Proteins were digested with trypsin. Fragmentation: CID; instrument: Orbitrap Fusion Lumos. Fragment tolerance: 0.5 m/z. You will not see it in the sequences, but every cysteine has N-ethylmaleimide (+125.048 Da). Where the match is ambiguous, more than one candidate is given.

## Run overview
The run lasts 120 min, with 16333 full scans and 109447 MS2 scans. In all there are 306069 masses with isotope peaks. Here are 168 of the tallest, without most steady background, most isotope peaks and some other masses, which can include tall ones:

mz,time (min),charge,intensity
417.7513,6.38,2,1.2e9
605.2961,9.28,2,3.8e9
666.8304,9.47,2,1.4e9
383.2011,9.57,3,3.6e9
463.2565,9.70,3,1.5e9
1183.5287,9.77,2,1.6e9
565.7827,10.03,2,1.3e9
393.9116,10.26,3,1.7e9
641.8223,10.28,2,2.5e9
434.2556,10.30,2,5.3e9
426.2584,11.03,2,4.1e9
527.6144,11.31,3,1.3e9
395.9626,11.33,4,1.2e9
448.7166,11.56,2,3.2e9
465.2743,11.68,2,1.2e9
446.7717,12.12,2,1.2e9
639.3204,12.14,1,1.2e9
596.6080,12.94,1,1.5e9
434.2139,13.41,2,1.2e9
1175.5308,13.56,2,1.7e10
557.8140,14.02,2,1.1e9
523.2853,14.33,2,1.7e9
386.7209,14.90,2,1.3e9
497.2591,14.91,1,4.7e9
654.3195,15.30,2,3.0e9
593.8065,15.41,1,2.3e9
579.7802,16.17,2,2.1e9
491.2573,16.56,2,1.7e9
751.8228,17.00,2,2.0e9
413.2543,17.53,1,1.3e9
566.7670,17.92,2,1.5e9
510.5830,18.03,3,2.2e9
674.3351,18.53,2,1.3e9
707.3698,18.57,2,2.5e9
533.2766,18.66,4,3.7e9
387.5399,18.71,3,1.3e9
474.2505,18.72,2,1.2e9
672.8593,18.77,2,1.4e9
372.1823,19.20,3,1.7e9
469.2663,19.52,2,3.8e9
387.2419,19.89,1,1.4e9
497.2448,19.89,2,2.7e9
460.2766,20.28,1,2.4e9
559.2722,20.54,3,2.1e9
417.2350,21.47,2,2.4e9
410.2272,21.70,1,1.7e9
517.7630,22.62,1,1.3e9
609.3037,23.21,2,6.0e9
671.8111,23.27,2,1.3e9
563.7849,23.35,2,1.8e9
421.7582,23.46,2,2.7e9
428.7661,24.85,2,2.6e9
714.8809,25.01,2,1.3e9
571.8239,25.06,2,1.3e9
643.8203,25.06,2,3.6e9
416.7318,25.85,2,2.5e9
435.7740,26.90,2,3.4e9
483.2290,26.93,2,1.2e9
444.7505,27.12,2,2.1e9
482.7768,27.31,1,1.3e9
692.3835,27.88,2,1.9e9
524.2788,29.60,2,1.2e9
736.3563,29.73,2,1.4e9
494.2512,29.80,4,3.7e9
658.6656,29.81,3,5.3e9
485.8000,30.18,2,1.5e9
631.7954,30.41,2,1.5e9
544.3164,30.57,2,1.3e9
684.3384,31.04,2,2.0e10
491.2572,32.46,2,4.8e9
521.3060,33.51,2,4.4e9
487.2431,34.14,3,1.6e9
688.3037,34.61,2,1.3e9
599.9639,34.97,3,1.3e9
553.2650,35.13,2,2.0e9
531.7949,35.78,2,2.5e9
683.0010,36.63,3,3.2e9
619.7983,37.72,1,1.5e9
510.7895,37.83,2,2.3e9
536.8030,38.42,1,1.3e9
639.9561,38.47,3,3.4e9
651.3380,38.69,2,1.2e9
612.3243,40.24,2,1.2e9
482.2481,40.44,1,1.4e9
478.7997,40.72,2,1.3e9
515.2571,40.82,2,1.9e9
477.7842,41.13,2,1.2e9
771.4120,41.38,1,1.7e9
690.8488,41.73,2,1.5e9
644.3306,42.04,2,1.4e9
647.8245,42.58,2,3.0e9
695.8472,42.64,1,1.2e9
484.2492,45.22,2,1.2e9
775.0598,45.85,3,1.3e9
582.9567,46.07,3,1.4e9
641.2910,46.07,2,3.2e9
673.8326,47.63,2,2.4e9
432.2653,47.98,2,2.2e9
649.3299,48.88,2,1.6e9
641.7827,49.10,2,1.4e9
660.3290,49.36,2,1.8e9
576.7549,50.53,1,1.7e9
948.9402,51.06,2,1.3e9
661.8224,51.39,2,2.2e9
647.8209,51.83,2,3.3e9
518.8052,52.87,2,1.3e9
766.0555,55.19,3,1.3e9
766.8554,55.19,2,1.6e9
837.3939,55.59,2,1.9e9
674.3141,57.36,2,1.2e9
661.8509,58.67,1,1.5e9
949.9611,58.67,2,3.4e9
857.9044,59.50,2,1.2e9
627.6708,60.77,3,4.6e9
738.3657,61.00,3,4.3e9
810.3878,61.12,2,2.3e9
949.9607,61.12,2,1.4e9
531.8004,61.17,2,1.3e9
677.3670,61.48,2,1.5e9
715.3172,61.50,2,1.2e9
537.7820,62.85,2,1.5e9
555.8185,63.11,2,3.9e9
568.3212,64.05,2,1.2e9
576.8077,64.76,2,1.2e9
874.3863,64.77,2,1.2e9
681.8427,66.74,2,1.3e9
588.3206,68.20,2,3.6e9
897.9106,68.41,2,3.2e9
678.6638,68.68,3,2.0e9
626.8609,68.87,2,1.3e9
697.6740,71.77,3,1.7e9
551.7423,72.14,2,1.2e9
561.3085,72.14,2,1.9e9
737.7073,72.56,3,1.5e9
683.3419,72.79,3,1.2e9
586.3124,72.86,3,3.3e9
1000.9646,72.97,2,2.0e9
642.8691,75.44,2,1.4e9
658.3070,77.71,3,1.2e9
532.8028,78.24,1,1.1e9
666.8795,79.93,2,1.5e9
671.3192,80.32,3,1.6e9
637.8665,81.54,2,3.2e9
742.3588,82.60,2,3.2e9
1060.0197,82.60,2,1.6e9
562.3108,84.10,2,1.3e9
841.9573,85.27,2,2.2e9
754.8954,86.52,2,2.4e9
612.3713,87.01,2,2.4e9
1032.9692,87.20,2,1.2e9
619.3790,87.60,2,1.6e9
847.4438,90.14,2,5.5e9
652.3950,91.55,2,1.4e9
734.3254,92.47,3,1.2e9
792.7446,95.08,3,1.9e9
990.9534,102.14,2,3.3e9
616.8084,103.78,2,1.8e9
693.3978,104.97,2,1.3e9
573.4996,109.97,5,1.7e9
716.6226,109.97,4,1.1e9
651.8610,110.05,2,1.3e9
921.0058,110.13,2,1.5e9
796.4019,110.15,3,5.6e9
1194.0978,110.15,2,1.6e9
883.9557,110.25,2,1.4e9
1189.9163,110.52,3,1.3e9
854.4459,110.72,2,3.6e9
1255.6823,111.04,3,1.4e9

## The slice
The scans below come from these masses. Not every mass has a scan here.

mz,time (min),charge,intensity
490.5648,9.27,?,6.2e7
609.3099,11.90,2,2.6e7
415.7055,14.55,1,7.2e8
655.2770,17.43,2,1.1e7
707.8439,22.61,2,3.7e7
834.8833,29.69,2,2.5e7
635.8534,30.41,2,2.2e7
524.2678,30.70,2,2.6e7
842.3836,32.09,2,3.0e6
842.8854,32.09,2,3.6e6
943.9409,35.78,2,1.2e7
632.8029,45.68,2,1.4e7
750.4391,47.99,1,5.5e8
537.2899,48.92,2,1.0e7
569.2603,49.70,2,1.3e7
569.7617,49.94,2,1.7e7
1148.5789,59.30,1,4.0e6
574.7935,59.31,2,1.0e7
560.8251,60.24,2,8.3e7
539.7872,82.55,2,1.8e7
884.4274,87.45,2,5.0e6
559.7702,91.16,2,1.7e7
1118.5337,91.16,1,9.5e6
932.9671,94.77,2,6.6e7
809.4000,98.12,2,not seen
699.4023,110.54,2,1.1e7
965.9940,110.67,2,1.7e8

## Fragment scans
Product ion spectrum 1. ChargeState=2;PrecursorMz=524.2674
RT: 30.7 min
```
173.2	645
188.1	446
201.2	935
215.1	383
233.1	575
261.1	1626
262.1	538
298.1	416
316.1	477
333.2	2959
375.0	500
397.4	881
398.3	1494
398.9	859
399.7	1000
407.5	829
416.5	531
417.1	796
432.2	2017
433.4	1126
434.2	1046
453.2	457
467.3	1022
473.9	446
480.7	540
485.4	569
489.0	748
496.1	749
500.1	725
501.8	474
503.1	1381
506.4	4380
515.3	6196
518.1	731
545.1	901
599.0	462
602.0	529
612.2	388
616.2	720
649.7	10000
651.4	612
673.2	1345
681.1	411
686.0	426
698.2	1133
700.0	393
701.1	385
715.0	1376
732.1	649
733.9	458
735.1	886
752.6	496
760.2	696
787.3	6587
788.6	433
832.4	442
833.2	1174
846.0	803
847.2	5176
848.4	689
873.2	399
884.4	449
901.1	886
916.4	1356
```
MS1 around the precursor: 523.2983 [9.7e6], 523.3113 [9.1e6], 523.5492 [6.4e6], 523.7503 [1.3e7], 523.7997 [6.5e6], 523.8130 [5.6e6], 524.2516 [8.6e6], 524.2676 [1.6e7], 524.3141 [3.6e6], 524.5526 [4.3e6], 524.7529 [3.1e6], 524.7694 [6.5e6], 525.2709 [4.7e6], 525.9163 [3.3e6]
Suggested sequence: MENQLVWK
Match probability: 98%
Identified fragments:
ion	m/z
a2	233.1
b2	261.1
y2-NH3	316.1
y2	333.2
b3	375.0
y3	432.2
b4	503.1
p-H2O++	515.3
y4	545.1
b5	616.2
y5	673.2
b6-NH3	698.2
b6	715.0
y6	787.3
b7-NH3	884.4
b7	901.1
y7	916.4

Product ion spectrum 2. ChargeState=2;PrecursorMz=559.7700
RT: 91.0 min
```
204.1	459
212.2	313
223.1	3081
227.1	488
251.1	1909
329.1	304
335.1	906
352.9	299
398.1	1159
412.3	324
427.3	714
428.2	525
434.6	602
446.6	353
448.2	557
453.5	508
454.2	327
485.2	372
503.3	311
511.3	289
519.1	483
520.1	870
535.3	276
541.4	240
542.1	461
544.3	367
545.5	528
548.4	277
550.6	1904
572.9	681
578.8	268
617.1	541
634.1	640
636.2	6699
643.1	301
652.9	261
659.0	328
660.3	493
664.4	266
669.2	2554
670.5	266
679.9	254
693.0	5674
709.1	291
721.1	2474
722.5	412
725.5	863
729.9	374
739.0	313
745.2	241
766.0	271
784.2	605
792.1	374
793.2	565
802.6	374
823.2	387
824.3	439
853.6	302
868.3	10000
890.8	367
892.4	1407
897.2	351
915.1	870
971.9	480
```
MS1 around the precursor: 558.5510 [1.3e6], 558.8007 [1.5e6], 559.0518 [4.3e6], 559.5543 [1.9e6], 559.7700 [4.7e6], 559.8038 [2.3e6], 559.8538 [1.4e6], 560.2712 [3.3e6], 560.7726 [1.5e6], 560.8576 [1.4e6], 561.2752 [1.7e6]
Suggested sequence: SYFSWLMGK
Match probability: 99%
Identified fragments:
ion	m/z
y2	204.1
a2	223.1
b2	251.1
y3	335.1
b3	398.1
y4	448.2
b4	485.2
p-H2O++	550.6
y5	634.1
y6	721.1
b6	784.2
y7	868.3
b7-H2O	897.2
b7	915.1

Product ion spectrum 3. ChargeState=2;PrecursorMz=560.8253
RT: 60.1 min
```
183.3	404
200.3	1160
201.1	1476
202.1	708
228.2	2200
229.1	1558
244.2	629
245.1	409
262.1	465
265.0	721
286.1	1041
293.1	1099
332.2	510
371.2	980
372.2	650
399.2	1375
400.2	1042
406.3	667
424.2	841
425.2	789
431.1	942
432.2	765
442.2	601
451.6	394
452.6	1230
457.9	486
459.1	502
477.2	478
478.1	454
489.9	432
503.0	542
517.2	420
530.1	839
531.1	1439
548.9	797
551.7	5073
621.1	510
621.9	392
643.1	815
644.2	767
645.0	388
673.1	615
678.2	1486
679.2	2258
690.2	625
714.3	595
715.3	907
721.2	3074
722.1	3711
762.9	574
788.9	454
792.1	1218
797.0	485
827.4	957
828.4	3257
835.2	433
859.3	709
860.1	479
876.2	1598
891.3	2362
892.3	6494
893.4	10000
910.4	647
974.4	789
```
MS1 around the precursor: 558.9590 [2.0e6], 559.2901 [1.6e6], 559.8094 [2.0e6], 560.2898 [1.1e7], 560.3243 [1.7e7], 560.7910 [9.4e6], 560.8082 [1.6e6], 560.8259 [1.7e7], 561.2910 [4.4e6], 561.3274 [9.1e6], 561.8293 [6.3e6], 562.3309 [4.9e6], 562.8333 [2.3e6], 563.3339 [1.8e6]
Suggested sequence: NITLGYTLPK as its M+1 isotope
Match probability: 98%
Identified fragments:
ion	m/z
b2	228.2
y2	244.2
b4-H2O	424.2
b4	442.2
y4	457.9
y5	621.1
y6	678.2
b8-NH3	859.3
b8-NH3 13C	860.1
b8	876.2
y8	892.3

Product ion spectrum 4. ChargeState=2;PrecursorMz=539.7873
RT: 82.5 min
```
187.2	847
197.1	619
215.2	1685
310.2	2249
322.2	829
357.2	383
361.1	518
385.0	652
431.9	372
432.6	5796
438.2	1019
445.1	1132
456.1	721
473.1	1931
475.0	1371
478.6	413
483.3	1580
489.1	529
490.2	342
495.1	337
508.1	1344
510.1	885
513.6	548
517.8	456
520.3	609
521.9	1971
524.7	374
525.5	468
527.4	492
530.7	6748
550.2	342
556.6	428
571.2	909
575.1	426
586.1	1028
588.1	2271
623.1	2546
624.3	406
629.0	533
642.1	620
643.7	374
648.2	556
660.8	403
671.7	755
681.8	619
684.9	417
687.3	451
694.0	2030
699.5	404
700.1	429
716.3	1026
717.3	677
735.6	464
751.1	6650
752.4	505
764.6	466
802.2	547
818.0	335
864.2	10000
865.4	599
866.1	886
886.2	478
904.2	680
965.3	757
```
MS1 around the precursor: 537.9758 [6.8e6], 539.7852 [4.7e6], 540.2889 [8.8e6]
Suggested sequence: LTLGADWFR
Match probability: 99%
Identified fragments:
ion	m/z
a2	187.2
b2-H2O	197.1
b2	215.2
b3-H2O	310.2
y2	322.2
b4	385.0
y7++	432.6
b5-H2O	438.2
b5	456.1
y8++	483.3
y3	508.1
p-H2O++	530.7
b6	571.2
y4	623.1
y4 13C	624.3
y5	694.0
y6	751.1
y7	864.2
y7 13C	865.4
b8-H2O	886.2
b8	904.2
y8	965.3

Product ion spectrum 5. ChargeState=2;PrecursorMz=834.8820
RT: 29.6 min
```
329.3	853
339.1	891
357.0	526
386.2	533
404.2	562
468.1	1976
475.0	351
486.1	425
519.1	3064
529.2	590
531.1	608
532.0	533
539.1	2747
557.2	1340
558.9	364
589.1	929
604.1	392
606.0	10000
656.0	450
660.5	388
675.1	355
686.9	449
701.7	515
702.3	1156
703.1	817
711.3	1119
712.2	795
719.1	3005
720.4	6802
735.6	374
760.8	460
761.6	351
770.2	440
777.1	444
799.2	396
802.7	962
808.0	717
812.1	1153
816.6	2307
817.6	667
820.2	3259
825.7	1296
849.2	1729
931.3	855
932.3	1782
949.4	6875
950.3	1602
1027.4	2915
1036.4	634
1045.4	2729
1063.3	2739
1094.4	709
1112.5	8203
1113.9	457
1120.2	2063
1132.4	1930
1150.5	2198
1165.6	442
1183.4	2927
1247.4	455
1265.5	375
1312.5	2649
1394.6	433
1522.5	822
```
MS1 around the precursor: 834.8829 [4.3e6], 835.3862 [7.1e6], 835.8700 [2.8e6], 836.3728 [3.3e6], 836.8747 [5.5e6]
Suggested sequence: EVQEAYETLSDEQK
Match probability: 99%
Identified fragments:
ion	m/z
a3	329.3
b3-H2O	339.1
b3	357.0
y3-H2O	386.2
y3	404.2
b4-H2O	468.1
b4	486.1
y4	519.1
a5	529.2
b5-H2O	539.1
b5	557.2
y5-NH3	589.1
y5	606.0
b6-H2O or y6-NH3	702.3
y6	719.1
b6	720.4
y7	820.2
p-H2O++	825.7
b7	849.2
y8-H2O	931.3
b8-H2O or y8-NH3	932.3
y8	949.4
b9-H2O	1045.4
b9	1063.3
y9-H2O	1094.4
y9	1112.5
b10-H2O	1132.4
b10	1150.5
y10-H2O	1165.6
y10	1183.4
b11-H2O	1247.4
b11	1265.5
y11	1312.5
b12	1394.6
b13	1522.5

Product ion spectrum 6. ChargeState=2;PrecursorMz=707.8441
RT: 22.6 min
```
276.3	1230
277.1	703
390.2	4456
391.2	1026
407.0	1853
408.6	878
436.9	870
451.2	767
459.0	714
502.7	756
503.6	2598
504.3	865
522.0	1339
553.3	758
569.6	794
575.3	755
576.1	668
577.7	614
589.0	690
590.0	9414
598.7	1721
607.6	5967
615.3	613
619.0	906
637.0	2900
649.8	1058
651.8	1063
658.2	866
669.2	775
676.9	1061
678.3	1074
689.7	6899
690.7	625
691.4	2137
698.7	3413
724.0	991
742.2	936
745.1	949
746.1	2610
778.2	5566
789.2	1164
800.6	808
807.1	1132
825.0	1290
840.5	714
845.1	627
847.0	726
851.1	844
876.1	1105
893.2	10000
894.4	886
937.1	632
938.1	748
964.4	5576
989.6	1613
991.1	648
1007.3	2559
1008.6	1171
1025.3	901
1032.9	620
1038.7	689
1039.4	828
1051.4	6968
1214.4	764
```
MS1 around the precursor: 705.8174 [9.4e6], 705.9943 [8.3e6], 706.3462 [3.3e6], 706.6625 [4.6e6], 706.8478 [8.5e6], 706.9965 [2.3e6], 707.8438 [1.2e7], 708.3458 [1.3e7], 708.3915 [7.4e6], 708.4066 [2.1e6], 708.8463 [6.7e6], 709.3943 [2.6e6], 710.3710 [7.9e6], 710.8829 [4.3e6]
Suggested sequence: ISYSADSTSINTR
Match probability: 99%
Identified fragments:
ion	m/z
y2	276.3
y3	390.2
y3 13C	391.2
b4	451.2
b5-H2O	504.3
b5	522.0
y5	590.0
y11++	607.6
b6-H2O	619.0
b6	637.0
y6	691.4
p-H2O++	698.7
b7	724.0
y7	778.2
b8-H2O	807.1
y8	893.2
y9	964.4
b10-H2O	1007.3
b10	1025.3
y10	1051.4
y11	1214.4

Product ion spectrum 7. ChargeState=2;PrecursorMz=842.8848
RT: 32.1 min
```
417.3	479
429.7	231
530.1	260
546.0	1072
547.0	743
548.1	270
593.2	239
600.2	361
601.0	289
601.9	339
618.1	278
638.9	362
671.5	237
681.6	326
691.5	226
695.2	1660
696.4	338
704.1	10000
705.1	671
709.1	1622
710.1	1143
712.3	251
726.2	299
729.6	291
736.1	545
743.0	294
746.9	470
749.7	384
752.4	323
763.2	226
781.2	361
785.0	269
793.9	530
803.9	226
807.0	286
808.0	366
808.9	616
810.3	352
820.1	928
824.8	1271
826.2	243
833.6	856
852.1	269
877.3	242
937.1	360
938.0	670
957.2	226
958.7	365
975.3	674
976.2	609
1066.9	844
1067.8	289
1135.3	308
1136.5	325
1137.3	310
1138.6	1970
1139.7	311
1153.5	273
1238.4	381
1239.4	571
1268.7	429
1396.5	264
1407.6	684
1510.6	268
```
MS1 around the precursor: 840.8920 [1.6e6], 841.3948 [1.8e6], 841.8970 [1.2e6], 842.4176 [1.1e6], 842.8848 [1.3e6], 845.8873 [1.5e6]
Suggested sequence: YNPATADEIYEQNR as its M+1 isotope
Match probability: 98%
Identified fragments:
ion	m/z
b5-NH3	530.1
y4	546.0
b6-H2O	600.2
b6	618.1
y12-H2O++ or y12-NH3++	695.2
y12++	704.1
y5	709.1
b9-H2O	957.2
b9	975.3
y9	1137.3
b10	1138.6
b10 13C	1139.7
y10	1238.4
a11	1239.4

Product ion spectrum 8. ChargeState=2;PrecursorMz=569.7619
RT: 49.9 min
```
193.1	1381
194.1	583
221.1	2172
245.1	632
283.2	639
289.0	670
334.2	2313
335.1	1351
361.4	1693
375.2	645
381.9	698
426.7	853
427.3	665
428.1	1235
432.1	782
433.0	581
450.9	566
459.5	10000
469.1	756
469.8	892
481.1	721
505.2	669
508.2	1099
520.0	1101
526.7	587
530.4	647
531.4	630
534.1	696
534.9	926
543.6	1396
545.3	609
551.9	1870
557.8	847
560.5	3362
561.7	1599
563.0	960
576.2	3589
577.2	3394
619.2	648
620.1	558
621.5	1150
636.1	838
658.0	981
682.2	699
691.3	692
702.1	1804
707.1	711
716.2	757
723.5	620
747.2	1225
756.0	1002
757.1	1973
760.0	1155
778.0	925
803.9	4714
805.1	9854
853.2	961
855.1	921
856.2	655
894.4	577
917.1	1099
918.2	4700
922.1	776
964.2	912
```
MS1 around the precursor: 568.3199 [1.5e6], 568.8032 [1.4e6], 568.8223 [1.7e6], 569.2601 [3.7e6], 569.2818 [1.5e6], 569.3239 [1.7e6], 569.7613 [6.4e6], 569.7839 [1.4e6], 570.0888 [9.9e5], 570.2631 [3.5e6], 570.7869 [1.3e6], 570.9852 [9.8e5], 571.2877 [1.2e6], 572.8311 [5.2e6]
Suggested sequence: GYLCGSAWR as its M+1 isotope
Match probability: 98%
Identified fragments:
ion	m/z
a2	193.1
b2	221.1
b3	334.2
y3	432.1
y7++	459.5
p-H2O++	560.5
y5	576.2
b5	619.2
y6	803.9
y7	917.1

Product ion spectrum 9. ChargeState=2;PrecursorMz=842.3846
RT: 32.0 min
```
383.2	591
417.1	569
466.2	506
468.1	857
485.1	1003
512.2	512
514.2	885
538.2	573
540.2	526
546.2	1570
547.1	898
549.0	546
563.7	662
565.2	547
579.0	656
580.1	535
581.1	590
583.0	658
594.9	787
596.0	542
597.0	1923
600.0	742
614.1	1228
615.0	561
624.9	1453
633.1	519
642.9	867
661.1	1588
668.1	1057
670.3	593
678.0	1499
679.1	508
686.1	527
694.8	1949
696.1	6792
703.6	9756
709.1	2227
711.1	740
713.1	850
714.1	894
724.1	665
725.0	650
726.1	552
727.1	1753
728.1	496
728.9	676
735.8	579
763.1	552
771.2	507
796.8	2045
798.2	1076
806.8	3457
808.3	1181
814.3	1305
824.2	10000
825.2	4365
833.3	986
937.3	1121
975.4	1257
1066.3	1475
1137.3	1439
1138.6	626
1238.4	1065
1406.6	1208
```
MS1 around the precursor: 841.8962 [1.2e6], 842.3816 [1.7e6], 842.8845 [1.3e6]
Suggested sequence: YNPATADEIYEQNR
Match probability: 99%
Identified fragments:
ion	m/z
y3	417.1
y4	546.2
b5	547.1
b6-H2O	600.0
y12-H2O++	694.8
y12++	703.6
y5	709.1
p-H2O++	833.3
b9	975.4
y8	1066.3
y9	1137.3
y10	1238.4
y12	1406.6

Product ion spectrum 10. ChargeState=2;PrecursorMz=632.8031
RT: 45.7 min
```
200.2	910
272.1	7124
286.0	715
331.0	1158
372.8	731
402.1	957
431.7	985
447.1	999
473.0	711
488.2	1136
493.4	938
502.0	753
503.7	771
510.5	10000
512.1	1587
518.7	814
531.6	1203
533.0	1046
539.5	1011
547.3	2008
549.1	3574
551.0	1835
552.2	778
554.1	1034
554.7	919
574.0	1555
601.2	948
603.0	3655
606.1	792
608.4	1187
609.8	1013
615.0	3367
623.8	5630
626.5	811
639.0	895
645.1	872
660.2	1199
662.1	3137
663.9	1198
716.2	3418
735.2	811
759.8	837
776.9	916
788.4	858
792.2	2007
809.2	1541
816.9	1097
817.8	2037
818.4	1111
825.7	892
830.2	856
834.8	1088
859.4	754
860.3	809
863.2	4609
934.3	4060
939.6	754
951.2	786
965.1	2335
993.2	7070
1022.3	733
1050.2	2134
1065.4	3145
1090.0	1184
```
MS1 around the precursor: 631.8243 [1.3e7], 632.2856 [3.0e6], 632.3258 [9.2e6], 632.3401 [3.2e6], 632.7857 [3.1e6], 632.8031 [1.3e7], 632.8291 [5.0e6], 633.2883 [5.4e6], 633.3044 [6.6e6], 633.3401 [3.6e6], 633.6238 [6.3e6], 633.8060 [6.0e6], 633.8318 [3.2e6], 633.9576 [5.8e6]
Suggested sequence: AQMAFIDTDPR
Match probability: 99%
Identified fragments:
ion	m/z
y2	272.1
b3	331.0
b4	402.1
y9++	533.0
b5	549.1
y5	603.0
p-H2O++	623.8
b6-NH3	645.1
b6	662.1
y6	716.2
b8-H2O	860.3
y7	863.2
y8	934.3
b9	993.2
y9	1065.4

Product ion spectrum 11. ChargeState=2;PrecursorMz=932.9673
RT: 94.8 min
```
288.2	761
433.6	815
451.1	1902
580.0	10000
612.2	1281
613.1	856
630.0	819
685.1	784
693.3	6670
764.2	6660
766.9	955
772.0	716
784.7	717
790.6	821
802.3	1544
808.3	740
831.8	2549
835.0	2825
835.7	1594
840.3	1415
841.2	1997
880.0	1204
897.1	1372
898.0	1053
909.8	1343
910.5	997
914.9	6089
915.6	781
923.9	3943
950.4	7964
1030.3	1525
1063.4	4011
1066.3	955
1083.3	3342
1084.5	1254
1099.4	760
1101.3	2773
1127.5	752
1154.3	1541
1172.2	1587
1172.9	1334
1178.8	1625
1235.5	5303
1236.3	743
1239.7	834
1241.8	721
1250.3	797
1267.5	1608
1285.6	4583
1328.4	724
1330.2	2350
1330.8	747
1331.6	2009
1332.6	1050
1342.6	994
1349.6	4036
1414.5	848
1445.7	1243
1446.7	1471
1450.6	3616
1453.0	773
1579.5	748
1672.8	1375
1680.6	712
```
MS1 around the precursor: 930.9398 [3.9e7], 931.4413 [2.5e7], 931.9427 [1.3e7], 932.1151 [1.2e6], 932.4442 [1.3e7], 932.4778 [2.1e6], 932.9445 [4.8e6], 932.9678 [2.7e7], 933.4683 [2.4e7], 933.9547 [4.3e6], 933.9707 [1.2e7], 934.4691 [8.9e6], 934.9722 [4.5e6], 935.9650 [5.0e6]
Suggested sequence: ALTETNGDIDAAIEYLR
Match probability: 99%
Identified fragments:
ion	m/z
y2	288.2
y3	451.1
y4	580.0
b6-H2O	612.2
b6	630.0
y5	693.3
y6	764.2
y14++	790.6
b8	802.3
y15-H2O++	831.8
y15++	841.2
p-H2O++	923.9
y8	950.4
b10	1030.3
y9	1063.4
b11-H2O	1083.3
b11	1101.3
b12-H2O	1154.3
b12	1172.2
y11	1235.5
b13-H2O	1267.5
b13	1285.6
y12-H2O	1331.6
y12-H2O 13C	1332.6
y12	1349.6
b14	1414.5
y13	1450.6
y14	1579.5
b16-H2O	1672.8
y15	1680.6

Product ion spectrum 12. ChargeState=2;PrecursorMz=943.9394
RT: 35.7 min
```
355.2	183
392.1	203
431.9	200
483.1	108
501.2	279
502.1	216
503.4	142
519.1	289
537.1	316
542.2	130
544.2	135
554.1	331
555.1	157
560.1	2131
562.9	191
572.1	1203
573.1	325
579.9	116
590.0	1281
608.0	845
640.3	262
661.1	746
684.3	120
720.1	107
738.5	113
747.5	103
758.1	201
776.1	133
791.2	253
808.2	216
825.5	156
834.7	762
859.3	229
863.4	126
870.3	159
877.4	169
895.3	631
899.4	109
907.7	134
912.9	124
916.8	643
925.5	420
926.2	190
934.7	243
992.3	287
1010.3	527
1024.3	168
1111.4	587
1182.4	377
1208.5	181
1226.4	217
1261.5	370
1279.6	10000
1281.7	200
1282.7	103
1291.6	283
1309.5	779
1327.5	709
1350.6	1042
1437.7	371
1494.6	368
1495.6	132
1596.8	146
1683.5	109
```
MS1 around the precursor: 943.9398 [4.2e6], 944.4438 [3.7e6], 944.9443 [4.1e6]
Suggested sequence: FASSGSAPATDSFTPATSGK
Match probability: 99%
Identified fragments:
ion	m/z
y4	392.1
b6-H2O	519.1
b6	537.1
y6	560.1
b7-H2O	590.0
b7	608.0
y13++	640.3
y7	661.1
y8	808.2
y18++	834.7
b10-H2O	859.3
y9	895.3
y10	1010.3
y11	1111.4
y12	1182.4
b13	1226.4
y13-H2O	1261.5
y13	1279.6
b14-H2O	1309.5
b14	1327.5
y14	1350.6
y15	1437.7
y16	1494.6

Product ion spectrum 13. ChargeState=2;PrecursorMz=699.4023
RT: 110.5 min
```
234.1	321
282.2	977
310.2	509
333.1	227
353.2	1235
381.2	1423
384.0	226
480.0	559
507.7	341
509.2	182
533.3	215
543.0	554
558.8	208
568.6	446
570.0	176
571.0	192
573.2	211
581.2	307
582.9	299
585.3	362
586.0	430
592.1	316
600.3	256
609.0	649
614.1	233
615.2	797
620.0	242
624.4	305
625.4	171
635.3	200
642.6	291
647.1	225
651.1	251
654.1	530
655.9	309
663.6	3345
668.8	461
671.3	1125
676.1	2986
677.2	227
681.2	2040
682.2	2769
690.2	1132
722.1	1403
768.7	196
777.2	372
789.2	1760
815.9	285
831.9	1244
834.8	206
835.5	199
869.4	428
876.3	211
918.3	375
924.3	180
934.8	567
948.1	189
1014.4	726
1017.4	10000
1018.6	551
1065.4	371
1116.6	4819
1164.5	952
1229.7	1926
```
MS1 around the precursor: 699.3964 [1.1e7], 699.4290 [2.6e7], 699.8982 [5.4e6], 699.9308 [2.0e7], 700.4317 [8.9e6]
Suggested sequence: APLVCLPVFVSK
Match probability: 90%
Identified fragments:
ion	m/z
y2	234.1
b3	282.2
y3	333.1
a4	353.2
b4	381.2
y4	480.0
y9++	558.8
a5	581.2
b5	609.0
y10++	615.2
y11++	663.6
y6	676.1
y6 13C	677.2
p-H2O++	690.2
b6	722.1
y7	789.2
b8	918.3
y8	1017.4
b9	1065.4
y9	1116.6
b10	1164.5
y10	1229.7

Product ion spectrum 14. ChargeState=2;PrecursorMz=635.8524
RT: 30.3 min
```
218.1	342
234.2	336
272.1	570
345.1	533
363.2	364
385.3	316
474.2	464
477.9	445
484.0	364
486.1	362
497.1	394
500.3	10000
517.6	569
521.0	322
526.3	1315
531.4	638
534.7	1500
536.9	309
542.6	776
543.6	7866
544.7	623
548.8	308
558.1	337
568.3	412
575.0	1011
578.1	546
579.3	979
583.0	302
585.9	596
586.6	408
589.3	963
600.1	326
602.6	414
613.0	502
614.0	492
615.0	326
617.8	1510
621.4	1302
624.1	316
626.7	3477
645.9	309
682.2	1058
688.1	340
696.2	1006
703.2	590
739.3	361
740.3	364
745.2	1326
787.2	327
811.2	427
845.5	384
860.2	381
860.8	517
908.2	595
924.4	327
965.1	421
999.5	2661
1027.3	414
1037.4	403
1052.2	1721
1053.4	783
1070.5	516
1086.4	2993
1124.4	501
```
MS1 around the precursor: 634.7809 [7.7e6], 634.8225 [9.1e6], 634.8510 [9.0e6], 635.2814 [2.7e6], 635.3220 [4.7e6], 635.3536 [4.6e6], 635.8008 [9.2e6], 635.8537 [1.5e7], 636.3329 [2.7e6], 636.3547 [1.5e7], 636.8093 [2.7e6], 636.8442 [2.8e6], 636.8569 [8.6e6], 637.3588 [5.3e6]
Suggested sequence: AISPQATAALEAK
Match probability: 99%
Identified fragments:
ion	m/z
y2	218.1
b3	272.1
b5	497.1
y10++	500.3
y5	531.4
y11-H2O++	534.7
y11++	543.6
b6	568.3
p-H2O++	626.7
y7	703.2
b8	740.3
b10	924.4
y10	999.5
y11	1086.4
b12	1124.4

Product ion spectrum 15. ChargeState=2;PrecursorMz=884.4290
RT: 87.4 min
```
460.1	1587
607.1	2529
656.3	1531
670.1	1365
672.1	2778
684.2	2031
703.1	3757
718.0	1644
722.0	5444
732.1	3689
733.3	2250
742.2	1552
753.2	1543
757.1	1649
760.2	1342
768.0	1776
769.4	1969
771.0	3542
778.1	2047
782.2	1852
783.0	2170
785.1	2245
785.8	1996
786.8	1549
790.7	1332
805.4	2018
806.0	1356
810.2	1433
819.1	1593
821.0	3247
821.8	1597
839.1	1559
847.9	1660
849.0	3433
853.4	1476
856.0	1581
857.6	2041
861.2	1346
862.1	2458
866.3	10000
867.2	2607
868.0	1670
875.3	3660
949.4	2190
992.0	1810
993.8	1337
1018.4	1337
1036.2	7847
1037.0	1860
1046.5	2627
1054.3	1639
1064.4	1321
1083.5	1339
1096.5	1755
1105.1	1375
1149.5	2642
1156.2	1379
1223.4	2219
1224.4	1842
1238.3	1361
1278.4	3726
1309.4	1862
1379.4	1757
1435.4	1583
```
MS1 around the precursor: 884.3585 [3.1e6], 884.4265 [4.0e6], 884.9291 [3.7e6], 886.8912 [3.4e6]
Suggested sequence: FDQVEISQVDFADVR
Match probability: 99%
Identified fragments:
ion	m/z
y4	460.1
y5	607.1
y6	722.0
b6	732.1
y13++	753.2
b7	819.1
y7	821.0
y7 13C	821.8
p-H2O++	875.3
y8	949.4
y9	1036.2
y9 13C	1037.0
b9	1046.5
y10	1149.5
y11	1278.4
b12	1379.4

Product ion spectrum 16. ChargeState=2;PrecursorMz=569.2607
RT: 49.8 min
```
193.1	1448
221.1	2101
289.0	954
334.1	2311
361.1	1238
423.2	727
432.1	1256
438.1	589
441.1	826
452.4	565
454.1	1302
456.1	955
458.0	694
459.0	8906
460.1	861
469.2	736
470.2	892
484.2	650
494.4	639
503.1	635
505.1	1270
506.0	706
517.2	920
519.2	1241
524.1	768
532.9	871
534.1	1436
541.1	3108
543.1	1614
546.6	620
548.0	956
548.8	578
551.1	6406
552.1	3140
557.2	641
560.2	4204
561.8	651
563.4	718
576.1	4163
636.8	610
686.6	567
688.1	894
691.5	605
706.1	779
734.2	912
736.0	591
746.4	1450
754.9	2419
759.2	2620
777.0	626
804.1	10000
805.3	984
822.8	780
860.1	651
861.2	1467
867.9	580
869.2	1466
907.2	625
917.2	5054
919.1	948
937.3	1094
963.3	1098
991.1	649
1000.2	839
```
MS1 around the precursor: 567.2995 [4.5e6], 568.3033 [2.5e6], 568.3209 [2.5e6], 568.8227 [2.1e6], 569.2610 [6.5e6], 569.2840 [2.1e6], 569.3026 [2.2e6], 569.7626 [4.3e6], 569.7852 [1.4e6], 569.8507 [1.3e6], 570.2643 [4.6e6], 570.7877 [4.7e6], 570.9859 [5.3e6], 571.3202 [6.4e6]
Suggested sequence: GYLCGSAWR
Match probability: 99%
Identified fragments:
ion	m/z
a2	193.1
b2	221.1
b3	334.1
y2	361.1
y3	432.1
y7++	459.0
y4	519.2
y8++	541.1
p-H2O++	560.2
y5	576.1
b6-H2O	688.1
b6	706.1
b7-H2O	759.2
y6	804.1
y6 13C	805.3
y7	917.2
b8	963.3

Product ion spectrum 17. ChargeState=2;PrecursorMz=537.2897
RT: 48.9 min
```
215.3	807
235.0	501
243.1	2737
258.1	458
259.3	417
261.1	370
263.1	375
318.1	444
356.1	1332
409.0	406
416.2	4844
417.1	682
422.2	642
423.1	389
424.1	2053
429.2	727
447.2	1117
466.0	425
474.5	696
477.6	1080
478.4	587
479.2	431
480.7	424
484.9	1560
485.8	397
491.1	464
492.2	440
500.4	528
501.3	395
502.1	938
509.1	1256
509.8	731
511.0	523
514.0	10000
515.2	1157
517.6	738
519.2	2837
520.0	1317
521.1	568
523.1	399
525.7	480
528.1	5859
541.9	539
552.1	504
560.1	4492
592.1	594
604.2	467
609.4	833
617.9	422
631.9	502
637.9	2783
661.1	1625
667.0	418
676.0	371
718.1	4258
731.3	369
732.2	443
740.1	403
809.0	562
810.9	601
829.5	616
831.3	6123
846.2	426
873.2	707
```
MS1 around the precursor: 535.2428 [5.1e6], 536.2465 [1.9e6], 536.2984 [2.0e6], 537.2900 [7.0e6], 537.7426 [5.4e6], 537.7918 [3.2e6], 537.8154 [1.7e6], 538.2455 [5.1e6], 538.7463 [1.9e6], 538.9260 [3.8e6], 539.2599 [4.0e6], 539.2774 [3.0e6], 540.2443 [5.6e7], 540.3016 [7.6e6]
Suggested sequence: LEIGFPANGR
Match probability: 85%
Competing matches: none of these [15%]
Identified fragments:
ion	m/z
b2	243.1
b3	356.1
y8++	416.2
y5	514.0
y5 13C	515.2
p-H2O++	528.1
b5	560.1
y6	661.1
y7	718.1
y8	831.3

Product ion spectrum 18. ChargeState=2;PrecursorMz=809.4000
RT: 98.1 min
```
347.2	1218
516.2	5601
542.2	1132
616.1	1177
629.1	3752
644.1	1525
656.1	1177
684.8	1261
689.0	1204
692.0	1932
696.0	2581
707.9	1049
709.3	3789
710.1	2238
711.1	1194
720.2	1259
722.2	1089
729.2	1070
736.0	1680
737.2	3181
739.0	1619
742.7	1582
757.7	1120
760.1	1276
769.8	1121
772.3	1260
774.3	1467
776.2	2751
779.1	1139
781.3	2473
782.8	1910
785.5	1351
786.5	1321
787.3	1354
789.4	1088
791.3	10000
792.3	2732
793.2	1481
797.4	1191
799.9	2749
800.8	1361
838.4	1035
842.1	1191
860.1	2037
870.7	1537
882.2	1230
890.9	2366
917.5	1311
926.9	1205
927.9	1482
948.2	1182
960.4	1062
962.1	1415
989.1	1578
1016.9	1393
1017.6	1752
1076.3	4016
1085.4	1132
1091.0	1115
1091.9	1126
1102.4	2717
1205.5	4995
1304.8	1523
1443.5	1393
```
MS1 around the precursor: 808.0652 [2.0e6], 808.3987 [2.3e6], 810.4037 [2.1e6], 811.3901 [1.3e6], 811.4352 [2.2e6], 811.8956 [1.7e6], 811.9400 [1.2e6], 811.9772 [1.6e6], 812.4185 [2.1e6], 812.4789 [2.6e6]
Suggested sequence: AELVENADFICIR
Match probability: 99%
Identified fragments:
ion	m/z
y3	516.2
b5	542.2
y4	629.1
b6	656.1
y11++ or b7-H2O	709.3
y5	776.2
b8	842.1
y7	962.1
b9	989.1
y8	1076.3
b10-NH3	1085.4
b10	1102.4
y9	1205.5
b12	1443.5

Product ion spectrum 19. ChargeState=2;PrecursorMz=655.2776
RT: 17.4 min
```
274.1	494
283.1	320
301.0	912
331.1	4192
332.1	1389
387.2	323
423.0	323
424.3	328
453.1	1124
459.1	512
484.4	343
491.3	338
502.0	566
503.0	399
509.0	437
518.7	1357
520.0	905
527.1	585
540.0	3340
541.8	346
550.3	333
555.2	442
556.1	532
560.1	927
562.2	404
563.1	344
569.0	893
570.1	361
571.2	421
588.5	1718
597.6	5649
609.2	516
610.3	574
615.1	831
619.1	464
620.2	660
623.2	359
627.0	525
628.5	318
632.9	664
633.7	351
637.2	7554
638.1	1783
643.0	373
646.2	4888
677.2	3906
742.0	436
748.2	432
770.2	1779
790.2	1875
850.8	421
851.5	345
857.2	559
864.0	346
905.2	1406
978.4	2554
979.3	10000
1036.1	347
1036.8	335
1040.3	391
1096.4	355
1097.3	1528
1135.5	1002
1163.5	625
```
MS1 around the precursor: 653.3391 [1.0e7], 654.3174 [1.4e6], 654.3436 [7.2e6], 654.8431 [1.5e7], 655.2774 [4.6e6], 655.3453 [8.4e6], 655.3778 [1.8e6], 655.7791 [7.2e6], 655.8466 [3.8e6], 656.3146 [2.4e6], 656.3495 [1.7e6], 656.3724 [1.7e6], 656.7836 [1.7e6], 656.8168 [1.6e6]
Suggested sequence: DGTMDLHSYDR
Match probability: 99%
Identified fragments:
ion	m/z
b3	274.1
y3	453.1
b5-H2O	502.0
y8++	518.7
b5	520.0
y4	540.0
y9-H2O++	560.1
y9++	569.0
y10++	597.6
b6-H2O	615.1
p-H2O++	646.2
y5	677.2
b7	770.2
y6	790.2
b8	857.2
y7	905.2
b10	1135.5

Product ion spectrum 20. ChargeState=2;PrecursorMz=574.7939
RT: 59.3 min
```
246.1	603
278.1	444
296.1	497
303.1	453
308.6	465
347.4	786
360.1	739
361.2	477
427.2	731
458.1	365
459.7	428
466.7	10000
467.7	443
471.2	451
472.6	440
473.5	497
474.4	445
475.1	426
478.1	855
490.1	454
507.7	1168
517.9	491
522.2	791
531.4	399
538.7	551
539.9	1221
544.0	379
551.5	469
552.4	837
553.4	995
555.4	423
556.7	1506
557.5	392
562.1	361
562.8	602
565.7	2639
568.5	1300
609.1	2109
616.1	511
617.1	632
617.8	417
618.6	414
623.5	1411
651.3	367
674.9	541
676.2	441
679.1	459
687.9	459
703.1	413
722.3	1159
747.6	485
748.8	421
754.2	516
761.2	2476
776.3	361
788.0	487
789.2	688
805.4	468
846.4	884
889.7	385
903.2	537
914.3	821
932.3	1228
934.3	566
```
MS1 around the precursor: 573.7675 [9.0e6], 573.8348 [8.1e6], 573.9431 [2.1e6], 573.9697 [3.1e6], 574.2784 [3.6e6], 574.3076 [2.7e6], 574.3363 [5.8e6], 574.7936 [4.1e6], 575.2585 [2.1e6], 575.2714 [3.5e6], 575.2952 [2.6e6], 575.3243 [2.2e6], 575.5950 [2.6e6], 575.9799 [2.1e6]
Suggested sequence: DTPIIMMTAR
Match probability: 99%
Identified fragments:
ion	m/z
y2	246.1
b3-H2O	296.1
b4	427.2
y8++	466.7
y4	478.1
b5-H2O	522.2
p-H2O++	565.7
y5	609.1
y6	722.3
y8-H2O	914.3
y8	932.3

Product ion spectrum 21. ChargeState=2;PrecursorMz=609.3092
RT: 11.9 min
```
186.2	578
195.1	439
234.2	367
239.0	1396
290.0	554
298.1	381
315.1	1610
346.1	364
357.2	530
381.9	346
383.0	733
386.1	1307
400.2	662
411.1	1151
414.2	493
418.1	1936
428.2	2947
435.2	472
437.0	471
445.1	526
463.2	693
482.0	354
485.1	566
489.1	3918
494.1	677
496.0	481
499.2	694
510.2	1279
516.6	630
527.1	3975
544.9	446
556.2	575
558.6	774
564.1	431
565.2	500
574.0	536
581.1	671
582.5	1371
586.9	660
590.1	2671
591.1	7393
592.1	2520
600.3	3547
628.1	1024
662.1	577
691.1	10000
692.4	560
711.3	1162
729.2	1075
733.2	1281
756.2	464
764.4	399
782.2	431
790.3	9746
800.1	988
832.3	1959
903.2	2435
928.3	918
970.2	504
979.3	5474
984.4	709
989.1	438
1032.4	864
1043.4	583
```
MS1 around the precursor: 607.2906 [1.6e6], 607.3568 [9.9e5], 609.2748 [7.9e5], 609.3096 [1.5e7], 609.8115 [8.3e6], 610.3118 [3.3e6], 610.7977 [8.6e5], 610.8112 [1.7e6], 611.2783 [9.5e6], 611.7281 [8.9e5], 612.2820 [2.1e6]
Suggested sequence: ANEIVTTAQDR
Match probability: 99%
Identified fragments:
ion	m/z
y2	290.0
b3	315.1
y6++	346.1
b4-NH3	411.1
y3	418.1
b4	428.2
y4	489.1
a5	499.2
b5-NH3	510.2
y9++	516.6
b5	527.1
y5	590.1
p-H2O++	600.3
b6	628.1
y6	691.1
b7-H2O	711.3
b7	729.2
b8-H2O	782.2
y7	790.3
b8	800.1
y8	903.2
b9	928.3
y9	1032.4
b10	1043.4

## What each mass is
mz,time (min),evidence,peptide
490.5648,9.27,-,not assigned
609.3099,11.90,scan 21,ANEIVTTAQDR
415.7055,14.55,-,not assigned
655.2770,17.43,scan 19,DGTMDLHSYDR
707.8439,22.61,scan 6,ISYSADSTSINTR
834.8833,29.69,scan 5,EVQEAYETLSDEQK
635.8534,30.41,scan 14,AISPQATAALEAK
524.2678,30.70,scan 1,MENQLVWK
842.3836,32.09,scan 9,YNPATADEIYEQNR
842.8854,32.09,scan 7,YNPATADEIYEQNR as its M+1 isotope
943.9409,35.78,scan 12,FASSGSAPATDSFTPATSGK
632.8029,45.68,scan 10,AQMAFIDTDPR
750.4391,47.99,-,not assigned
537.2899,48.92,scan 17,LEIGFPANGR
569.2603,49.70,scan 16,GYLCGSAWR
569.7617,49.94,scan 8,GYLCGSAWR as its M+1 isotope
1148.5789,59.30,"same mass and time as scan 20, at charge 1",DTPIIMMTAR
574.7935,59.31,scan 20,DTPIIMMTAR
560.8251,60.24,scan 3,NITLGYTLPK as its M+1 isotope
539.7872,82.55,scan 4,LTLGADWFR
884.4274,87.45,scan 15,FDQVEISQVDFADVR
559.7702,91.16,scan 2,SYFSWLMGK
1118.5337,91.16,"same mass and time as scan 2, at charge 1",SYFSWLMGK
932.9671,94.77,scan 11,ALTETNGDIDAAIEYLR
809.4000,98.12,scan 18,AELVENADFICIR
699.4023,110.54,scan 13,APLVCLPVFVSK
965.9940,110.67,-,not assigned